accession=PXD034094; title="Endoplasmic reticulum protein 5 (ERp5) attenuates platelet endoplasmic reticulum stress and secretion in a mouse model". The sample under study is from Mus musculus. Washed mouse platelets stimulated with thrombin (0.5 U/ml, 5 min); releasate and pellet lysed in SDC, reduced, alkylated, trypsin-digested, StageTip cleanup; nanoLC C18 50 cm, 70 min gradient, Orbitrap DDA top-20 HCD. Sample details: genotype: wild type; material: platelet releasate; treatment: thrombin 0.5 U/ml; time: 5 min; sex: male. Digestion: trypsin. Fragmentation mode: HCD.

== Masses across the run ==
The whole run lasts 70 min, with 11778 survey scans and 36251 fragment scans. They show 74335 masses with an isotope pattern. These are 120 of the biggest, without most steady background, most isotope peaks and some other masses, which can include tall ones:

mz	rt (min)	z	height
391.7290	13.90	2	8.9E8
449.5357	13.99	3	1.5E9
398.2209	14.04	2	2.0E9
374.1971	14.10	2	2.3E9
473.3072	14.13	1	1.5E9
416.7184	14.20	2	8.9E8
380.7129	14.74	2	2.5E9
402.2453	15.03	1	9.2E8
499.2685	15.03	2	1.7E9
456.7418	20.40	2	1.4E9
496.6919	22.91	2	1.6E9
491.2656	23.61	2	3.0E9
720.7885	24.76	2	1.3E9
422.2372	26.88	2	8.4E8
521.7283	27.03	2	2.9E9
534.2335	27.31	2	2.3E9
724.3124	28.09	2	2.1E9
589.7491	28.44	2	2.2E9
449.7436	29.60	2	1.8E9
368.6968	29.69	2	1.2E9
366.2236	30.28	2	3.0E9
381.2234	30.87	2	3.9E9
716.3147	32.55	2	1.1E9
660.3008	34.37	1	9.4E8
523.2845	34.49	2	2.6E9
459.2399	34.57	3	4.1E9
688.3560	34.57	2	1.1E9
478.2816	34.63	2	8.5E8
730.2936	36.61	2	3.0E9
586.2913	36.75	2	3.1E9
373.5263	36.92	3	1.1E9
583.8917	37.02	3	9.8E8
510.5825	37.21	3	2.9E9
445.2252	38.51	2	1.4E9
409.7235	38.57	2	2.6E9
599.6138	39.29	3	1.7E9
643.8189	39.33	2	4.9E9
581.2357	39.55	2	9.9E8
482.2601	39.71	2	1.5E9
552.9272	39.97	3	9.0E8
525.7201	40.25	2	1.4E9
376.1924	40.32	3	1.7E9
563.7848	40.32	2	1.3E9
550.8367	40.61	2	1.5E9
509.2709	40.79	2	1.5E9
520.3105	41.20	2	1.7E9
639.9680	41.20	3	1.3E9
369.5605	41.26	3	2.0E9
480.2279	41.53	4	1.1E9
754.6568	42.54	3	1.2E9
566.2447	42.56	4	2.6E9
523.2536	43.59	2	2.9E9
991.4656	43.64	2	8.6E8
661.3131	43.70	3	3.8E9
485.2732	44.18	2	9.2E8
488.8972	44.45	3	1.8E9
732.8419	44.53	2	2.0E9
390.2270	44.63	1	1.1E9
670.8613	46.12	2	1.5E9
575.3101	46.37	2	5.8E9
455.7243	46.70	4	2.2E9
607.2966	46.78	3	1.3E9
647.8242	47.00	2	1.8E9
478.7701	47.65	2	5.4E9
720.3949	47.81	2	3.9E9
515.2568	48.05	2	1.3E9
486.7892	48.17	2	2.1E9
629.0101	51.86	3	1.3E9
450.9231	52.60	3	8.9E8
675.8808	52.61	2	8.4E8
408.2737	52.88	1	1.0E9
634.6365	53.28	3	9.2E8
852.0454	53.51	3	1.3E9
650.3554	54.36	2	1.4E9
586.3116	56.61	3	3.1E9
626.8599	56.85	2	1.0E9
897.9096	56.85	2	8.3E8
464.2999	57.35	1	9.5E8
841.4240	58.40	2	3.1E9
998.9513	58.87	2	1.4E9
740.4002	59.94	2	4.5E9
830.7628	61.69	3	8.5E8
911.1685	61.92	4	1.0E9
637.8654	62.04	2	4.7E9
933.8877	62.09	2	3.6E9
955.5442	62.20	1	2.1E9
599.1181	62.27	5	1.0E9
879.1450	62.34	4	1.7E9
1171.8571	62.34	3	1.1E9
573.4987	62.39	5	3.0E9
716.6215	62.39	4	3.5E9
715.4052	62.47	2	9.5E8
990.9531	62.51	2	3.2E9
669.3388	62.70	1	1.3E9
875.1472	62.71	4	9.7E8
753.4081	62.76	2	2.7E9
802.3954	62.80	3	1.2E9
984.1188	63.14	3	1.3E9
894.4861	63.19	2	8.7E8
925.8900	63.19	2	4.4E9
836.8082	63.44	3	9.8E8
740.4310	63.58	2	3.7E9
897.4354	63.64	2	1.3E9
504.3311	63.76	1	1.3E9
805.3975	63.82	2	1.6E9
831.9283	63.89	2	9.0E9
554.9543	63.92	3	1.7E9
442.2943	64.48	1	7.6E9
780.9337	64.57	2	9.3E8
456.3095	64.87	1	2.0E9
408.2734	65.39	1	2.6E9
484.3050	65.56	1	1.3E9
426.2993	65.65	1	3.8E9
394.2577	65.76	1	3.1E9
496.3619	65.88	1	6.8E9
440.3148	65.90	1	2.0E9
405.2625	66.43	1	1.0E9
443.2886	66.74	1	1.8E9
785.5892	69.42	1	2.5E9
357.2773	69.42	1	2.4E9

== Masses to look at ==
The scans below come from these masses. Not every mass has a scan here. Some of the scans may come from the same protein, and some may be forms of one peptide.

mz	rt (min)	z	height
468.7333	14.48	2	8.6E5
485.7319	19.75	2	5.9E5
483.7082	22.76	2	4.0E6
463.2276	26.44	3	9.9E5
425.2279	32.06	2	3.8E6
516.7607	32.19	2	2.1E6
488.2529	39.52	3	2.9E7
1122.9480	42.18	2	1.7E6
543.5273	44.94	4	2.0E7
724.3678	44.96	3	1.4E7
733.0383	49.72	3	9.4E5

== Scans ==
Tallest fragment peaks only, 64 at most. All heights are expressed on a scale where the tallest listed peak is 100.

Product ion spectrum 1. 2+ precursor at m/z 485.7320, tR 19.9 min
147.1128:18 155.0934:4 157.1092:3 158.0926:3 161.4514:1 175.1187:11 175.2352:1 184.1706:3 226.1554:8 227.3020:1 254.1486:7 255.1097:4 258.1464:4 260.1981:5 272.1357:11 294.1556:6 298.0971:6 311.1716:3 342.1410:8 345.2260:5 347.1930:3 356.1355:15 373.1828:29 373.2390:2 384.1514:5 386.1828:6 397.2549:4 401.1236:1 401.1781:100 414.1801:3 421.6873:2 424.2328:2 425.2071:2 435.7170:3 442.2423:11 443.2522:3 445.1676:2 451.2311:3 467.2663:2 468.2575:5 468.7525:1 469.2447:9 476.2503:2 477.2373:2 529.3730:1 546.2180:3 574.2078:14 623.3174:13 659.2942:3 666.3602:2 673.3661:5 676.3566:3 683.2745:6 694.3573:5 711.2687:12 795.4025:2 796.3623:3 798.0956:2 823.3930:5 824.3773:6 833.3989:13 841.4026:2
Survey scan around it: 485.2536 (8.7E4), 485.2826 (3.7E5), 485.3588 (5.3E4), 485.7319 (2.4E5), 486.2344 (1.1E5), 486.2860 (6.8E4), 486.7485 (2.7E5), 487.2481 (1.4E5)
Peak labels:
y1	147.1128
y2	260.1981
b2	298.0971
b5 2+	356.1355
y3	397.2549
int FEH	414.1801
b3	445.1676
b4	574.2078
y5	673.3661
a5	683.2745
b5	711.2687
y6	833.3989
Rank 1: HC[Carbamidomethyl]FEHLK
Reliability: firm, 99%
Competing matches: n/a
Source protein: Afamin (Afm, O89020)

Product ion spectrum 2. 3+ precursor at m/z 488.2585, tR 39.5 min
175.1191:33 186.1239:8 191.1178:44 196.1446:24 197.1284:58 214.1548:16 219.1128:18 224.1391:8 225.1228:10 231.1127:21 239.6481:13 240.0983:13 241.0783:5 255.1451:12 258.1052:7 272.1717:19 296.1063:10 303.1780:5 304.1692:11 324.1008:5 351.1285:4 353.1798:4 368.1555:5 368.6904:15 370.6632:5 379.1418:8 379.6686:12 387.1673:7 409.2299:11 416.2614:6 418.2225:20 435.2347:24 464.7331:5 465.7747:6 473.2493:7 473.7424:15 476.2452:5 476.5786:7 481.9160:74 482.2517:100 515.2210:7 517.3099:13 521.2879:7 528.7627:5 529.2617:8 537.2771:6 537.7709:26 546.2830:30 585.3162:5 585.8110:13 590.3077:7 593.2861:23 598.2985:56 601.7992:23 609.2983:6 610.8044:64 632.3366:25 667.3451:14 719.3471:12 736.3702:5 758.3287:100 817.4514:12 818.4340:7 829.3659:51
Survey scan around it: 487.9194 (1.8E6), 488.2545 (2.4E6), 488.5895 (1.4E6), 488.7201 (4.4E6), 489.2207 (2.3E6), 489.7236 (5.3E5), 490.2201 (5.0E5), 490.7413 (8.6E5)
Peak labels:
y1	175.1191
y2	303.1780
b3-NH3	387.1673
y7 2+	409.2299
y3	416.2614
b8-H2O 2+	464.7331
y8 2+	465.7747
p-H2O 3+	482.2517
b4-H2O	515.2210
y4	517.3099
y9-H2O 2+	521.2879
y10-H2O 2+	585.3162
y10-NH3 2+	585.8110
y5	632.3366
y7	817.4514
Rank 1: QFQELGKDTLQR
Reliability: good, 95%
Competing matches: n/a
Source protein: Afamin (Afm, O89020)
Further peaks fit a co-eluting peptide: FAC[Carbamidomethyl]YYPR, 2+, precursor 488.72. Ions: b2 219.1128, y2 272.1717, b3 379.1418, y3 435.2347, y4 598.2985, y5 758.3287, y6 829.3659

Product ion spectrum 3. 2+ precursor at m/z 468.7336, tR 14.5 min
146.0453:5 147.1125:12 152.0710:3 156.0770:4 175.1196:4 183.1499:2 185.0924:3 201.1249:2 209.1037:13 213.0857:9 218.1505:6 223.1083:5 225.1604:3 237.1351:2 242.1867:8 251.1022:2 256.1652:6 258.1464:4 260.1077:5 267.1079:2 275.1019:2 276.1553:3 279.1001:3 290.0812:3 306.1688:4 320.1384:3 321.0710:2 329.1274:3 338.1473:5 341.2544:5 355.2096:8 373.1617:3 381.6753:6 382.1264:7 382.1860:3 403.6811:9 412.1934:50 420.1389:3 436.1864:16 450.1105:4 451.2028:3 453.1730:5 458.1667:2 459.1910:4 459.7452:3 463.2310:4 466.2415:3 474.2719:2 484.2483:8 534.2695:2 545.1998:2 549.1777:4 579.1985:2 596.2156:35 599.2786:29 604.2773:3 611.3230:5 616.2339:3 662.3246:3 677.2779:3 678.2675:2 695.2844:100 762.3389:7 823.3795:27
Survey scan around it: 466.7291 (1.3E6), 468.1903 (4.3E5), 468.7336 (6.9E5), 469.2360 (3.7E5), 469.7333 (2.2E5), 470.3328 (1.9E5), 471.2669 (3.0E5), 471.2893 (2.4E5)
Peak labels:
y1	147.1125
b2-NH3	225.1604
b2	242.1867
y2-H2O	258.1464
int VC[Carbamidomethyl]	260.1077
y2	276.1553
int C[Carbamidomethyl]E	290.0812
int C[Carbamidomethyl]C[Carbamidomethyl]	321.0710
b3	341.2544
y6-NH3 2+	403.6811
y6 2+	412.1934
int VC[Carbamidomethyl]C[Carbamidomethyl]	420.1389
y3	436.1864
int C[Carbamidomethyl]C[Carbamidomethyl]E	450.1105
int VC[Carbamidomethyl]C[Carbamidomethyl]E	549.1777
y4	596.2156
y5-H2O	677.2779
y5	695.2844
y6	823.3795
Rank 1: IKVC[Carbamidomethyl]C[Carbamidomethyl]EK
Reliability: firm, 99%
Competing matches: n/a
Source protein: Afamin (Afm, O89020)

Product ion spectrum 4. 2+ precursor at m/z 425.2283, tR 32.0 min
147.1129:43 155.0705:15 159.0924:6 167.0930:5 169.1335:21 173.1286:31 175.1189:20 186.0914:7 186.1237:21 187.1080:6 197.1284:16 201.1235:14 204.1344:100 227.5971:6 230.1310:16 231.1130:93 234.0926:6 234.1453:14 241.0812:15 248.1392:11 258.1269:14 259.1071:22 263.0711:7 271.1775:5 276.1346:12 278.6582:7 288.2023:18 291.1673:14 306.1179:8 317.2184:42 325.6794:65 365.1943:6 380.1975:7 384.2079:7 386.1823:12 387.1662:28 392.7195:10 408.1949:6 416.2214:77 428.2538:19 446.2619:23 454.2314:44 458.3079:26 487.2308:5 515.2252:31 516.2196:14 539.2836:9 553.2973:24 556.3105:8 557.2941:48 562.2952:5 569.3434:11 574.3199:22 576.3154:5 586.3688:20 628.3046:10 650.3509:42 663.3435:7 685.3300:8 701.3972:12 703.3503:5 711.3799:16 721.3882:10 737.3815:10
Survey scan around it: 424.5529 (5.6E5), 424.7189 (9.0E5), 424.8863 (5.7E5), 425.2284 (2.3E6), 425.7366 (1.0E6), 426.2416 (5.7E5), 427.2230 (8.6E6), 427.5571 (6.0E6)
Peak labels:
y1	147.1129
y2-H2O	186.1237
y2-NH3	187.1080
y2	204.1344
a2	248.1392
b2-H2O	258.1269
b2-NH3	259.1071
b2	276.1346
y5-H2O 2+	278.6582
y3	317.2184
b3-H2O	386.1823
b3-NH3	387.1662
p-H2O 2+	416.2214
y4-H2O	428.2538
y4	446.2619
b4-H2O	515.2252
y5-H2O	556.3105
y5-NH3	557.2941
y5	574.3199
b5-H2O	628.3046
b6-H2O	685.3300
y6	721.3882
Rank 1: QFQELGK
Reliability: firm, 99%
Competing matches: n/a
Source protein: Afamin (Afm, O89020)

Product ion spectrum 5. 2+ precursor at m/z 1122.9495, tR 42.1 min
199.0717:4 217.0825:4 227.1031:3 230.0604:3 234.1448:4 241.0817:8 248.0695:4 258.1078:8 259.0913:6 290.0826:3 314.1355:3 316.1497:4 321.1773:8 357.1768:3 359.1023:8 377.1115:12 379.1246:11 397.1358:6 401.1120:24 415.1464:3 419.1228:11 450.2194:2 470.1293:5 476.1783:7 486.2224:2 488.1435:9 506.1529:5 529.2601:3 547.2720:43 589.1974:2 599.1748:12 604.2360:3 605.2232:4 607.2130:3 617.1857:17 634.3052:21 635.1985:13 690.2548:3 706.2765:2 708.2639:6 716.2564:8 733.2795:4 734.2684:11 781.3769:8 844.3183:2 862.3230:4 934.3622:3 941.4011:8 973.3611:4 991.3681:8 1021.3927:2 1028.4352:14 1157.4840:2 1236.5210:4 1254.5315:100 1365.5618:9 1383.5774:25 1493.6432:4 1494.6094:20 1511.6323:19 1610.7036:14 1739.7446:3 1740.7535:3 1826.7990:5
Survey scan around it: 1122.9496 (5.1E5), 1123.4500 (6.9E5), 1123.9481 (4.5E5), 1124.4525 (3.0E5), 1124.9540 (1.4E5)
Peak labels:
int SE-H2O	199.0717
int SE	217.0825
int EP	227.1031
int C[Carbamidomethyl]S-H2O	230.0604
y2	234.1448
b2-H2O	241.0817
int C[Carbamidomethyl]S	248.0695
int QE	258.1078
b2	259.0913
int EC[Carbamidomethyl]	290.0826
int PES	314.1355
int SEV	316.1497
y3	321.1773
int EVQ	357.1768
int EC[Carbamidomethyl]S-H2O	359.1023
int EC[Carbamidomethyl]S	377.1115
b3-H2O	401.1120
b3	419.1228
y4	450.2194
int C[Carbamidomethyl]SEV	476.1783
int EVQE	486.2224
b4-H2O	488.1435
b4	506.1529
y5-H2O	529.2601
y5	547.2720
b5-H2O	617.1857
y6	634.3052
b5	635.1985
a6	706.2765
int PESC[Carbamidomethyl]FS	708.2639
b6-H2O	716.2564
b6	734.2684
y7	781.3769
b7-H2O	844.3183
b7	862.3230
y8	941.4011
b8-H2O	973.3611
b8	991.3681
y9	1028.4352
y10	1157.4840
y11-H2O	1236.5210
y11	1254.5315
y12-H2O	1365.5618
y12	1383.5774
y13-NH3	1494.6094
y13	1511.6323
y14	1610.7036
y15	1739.7446
y15 M+1	1740.7535
Rank 1: EEC[Carbamidomethyl]SEVQEPESC[Carbamidomethyl]FSPESSK
Reliability: firm, 99%
Competing matches: n/a
Source protein: Afamin (Afm, O89020)

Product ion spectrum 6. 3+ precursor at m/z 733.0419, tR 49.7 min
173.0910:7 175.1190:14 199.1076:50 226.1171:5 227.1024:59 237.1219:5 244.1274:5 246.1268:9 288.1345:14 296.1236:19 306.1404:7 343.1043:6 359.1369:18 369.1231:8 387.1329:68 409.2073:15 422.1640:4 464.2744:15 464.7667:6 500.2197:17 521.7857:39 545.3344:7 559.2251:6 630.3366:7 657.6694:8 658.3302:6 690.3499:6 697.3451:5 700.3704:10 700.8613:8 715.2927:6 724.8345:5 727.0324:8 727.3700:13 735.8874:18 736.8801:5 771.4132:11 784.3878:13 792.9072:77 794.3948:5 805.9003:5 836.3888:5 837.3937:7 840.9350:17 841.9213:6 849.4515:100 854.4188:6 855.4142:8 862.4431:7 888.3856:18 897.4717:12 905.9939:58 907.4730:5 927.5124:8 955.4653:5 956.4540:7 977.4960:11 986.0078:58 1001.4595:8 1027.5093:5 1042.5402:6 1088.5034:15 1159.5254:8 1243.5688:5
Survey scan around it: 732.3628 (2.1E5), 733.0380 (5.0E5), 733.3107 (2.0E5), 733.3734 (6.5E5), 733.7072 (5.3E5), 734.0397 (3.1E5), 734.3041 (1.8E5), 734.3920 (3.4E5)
Peak labels:
y1	175.1190
a2	199.1076
b2	227.1024
int KD	244.1274
a3	359.1369
b3-H2O	369.1231
b3	387.1329
y8 2+	464.2744
b4	500.2197
y9 2+	521.7857
y5	545.3344
y12 2+	700.3704
p-H2O 3+	727.0324
p-NH3 3+	727.3700
y13 2+	735.8874
y14-NH3 2+	784.3878
y14 2+	792.9072
y15-NH3 2+	840.9350
y15 2+	849.4515
y16-NH3 2+	897.4717
y16 2+	905.9939
b17 2+	955.4653
y17-NH3 2+	977.4960
y17 2+	986.0078
Rank 1: [Delta:H(2)C(2)]-EAC[Carbamidomethyl]IINANKDDRPEGLSLR
Reliability: good, 90%
Competing matches: n/a
Source protein: Afamin (Afm, O89020)

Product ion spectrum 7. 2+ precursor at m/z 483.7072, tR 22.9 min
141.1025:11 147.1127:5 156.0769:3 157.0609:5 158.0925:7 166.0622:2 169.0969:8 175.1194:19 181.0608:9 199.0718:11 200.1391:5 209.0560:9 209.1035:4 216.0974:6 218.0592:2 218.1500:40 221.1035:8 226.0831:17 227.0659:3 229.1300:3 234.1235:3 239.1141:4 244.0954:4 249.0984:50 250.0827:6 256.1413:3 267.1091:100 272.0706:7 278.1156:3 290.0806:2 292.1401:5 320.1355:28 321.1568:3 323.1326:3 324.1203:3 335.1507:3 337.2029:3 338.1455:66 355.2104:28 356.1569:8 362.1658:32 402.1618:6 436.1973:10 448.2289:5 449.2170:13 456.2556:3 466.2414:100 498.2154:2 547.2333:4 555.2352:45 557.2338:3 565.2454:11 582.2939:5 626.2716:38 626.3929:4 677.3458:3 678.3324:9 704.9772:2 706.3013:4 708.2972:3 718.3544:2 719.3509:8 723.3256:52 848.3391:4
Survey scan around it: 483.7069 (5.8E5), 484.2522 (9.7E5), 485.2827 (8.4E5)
Peak labels:
y1-NH3	158.0925
y1	175.1194
a2	216.0974
b2-H2O	226.0831
b2-NH3	227.0659
b2	244.0954
y2-NH3	321.1568
b3-H2O	323.1326
b3-NH3	324.1203
y6 2+	362.1658
y3	498.2154
y4	555.2352
y5	626.2716
y6-NH3	706.3013
y6	723.3256
Rank 1: ENPAGC[Carbamidomethyl]YR
Reliability: firm, 98%
Competing matches: n/a
Source protein: Afamin (Afm, O89020)

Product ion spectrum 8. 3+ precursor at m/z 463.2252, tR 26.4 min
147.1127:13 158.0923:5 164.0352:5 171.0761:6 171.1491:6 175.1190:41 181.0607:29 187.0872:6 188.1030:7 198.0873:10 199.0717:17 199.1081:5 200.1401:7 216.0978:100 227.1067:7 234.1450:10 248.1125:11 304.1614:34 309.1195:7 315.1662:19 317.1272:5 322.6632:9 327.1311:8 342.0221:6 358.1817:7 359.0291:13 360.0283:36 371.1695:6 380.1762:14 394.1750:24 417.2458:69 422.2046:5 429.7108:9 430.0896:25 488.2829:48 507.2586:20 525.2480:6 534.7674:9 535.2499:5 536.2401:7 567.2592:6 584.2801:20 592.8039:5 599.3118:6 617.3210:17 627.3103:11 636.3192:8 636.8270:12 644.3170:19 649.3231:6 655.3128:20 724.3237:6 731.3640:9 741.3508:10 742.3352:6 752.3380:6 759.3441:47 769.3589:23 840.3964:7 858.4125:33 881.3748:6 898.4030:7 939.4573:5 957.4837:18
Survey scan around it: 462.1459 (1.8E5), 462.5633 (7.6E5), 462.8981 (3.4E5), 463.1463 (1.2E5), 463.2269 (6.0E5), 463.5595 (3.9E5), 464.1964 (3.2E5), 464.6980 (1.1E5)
Peak labels:
y1	147.1127
a2	188.1030
b2-H2O	198.0873
b2-NH3	199.0717
b2	216.0978
y2	234.1450
int SQV	315.1662
y5 2+	322.6632
y6-H2O 2+	371.1695
y6 2+	380.1762
y3	394.1750
y7 2+	429.7108
y4	507.2586
y5	644.3170
y6	759.3441
y7-H2O	840.3964
y7	858.4125
y8	957.4837
Rank 1: SQSQVVN[Deamidated]HIC[Carbamidomethyl]SK
Reliability: firm, 99%
Competing matches: n/a
Source protein: Afamin (Afm, O89020)

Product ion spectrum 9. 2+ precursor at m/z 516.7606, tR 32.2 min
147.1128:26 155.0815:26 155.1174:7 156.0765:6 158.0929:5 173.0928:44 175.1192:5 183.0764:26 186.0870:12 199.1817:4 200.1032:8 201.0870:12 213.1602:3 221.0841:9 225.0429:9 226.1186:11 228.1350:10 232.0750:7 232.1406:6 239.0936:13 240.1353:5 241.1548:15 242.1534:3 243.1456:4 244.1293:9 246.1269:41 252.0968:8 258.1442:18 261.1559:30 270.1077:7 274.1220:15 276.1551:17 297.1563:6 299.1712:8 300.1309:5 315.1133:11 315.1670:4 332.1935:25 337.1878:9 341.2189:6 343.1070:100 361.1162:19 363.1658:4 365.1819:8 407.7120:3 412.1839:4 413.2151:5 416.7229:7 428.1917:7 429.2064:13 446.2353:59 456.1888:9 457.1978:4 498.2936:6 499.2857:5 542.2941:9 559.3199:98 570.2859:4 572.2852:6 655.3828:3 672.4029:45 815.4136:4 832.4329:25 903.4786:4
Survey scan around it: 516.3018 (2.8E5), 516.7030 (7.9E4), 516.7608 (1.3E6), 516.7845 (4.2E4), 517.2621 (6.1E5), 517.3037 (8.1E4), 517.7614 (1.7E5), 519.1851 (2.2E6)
Peak labels:
y1	147.1128
int NA-CO	158.0929
a2	173.0928
b2-H2O	183.0764
int NA	186.0870
b2	201.0870
int IN	228.1350
int AC[Carbamidomethyl]	232.0750
y2-H2O	243.1456
y2-NH3	244.1293
int C[Carbamidomethyl]I-CO	246.1269
y2	261.1559
int C[Carbamidomethyl]I	274.1220
int INA	299.1712
int NAN	300.1309
y3-NH3	315.1670
y3	332.1935
int IIN	341.2189
b3-H2O	343.1070
b3	361.1162
int INAN	413.2151
y7 2+	416.7229
y4-NH3	429.2064
y4	446.2353
b4-H2O	456.1888
y5-NH3	542.2941
y5	559.3199
y6-NH3	655.3828
y6	672.4029
y7-NH3	815.4136
y7	832.4329
y8	903.4786
Rank 1: EAC[Carbamidomethyl]IINANK
Reliability: firm, 99%
Competing matches: n/a
Source protein: Afamin (Afm, O89020)

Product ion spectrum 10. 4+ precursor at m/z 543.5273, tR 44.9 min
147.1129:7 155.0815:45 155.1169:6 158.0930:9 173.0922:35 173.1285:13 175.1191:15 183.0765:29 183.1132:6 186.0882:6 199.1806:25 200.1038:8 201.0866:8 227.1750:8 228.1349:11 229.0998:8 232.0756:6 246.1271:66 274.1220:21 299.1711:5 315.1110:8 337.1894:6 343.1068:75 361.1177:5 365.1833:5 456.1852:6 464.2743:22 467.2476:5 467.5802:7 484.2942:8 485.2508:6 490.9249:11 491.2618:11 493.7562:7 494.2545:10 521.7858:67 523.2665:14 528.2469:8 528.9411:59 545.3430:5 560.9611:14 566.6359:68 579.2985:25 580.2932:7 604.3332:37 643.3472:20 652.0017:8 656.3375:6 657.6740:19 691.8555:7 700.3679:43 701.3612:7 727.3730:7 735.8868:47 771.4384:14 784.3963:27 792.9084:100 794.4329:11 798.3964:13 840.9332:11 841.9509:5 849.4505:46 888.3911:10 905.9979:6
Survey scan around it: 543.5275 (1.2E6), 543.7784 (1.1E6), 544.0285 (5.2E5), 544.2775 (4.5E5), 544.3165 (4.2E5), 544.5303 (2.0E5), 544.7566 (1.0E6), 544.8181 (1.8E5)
Against scan 6, the neutral mass is about 26.02 Da lighter. Shared peaks include scan 6's y5, y8 2+, y9 2+, y12 2+, y13 2+, y14 2+, y15 2+ and y16 2+. Moved by the same mass: that scan's b3 to 361.1177.
Peak labels:
y1-NH3	158.0930
a2	173.0922
y1	175.1191
b2-H2O	183.0765
int NA	186.0882
int II-CO	199.1806
b2	201.0866
int II	227.1750
int IN	228.1349
int AC[Carbamidomethyl]	232.0756
int C[Carbamidomethyl]I-CO	246.1271
int C[Carbamidomethyl]I	274.1220
int INA	299.1711
b3-H2O	343.1068
b3	361.1177
y8 2+	464.2743
y12 3+	467.2476
y12 3+ M+1	467.5802
y13 3+	490.9249
y13 3+ M+1	491.2618
y9 2+	521.7858
y14 3+	528.9411
y5	545.3430
y15 3+	566.6359
y10 2+	579.2985
y16 3+	604.3332
y11 2+	643.3472
y17 3+	657.6740
y12-NH3 2+	691.8555
y12 2+	700.3679
y13-NH3 2+	727.3730
y13 2+	735.8868
y7	771.4384
y14-NH3 2+	784.3963
y14 2+	792.9084
y15-NH3 2+	840.9332
y15 2+	849.4505
y16 2+	905.9979
Rank 1: EAC[Carbamidomethyl]IINANKDDRPEGLSLR
Reliability: firm, 99%
Competing matches: n/a
Source protein: Afamin (Afm, O89020)

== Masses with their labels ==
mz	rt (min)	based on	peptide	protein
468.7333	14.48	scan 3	IKVC[Carbamidomethyl]C[Carbamidomethyl]EK	Afm
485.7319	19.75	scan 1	HC[Carbamidomethyl]FEHLK	Afm
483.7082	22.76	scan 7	ENPAGC[Carbamidomethyl]YR	Afm
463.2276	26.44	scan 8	SQSQVVN[Deamidated]HIC[Carbamidomethyl]SK	Afm
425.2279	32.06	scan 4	QFQELGK	Afm
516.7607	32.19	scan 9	EAC[Carbamidomethyl]IINANK	Afm
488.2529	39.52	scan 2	QFQELGKDTLQR	Afm
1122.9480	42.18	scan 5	EEC[Carbamidomethyl]SEVQEPESC[Carbamidomethyl]FSPESSK	Afm
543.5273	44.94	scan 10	EAC[Carbamidomethyl]IINANKDDRPEGLSLR	Afm
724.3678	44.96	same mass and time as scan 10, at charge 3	EAC[Carbamidomethyl]IINANKDDRPEGLSLR	Afm
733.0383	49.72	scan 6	[Delta:H(2)C(2)]-EAC[Carbamidomethyl]IINANKDDRPEGLSLR	Afm

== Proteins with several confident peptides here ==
- Scans 1, 2, 3, 4, 5, 6, 7, 8, 9 and 10: 9 peptides of Afamin (Afm, O89020). These scans cover residues 280-291, 299-305, 311-329, 388-395, 418-429, 508-514 and 578-596 of its 608 residues.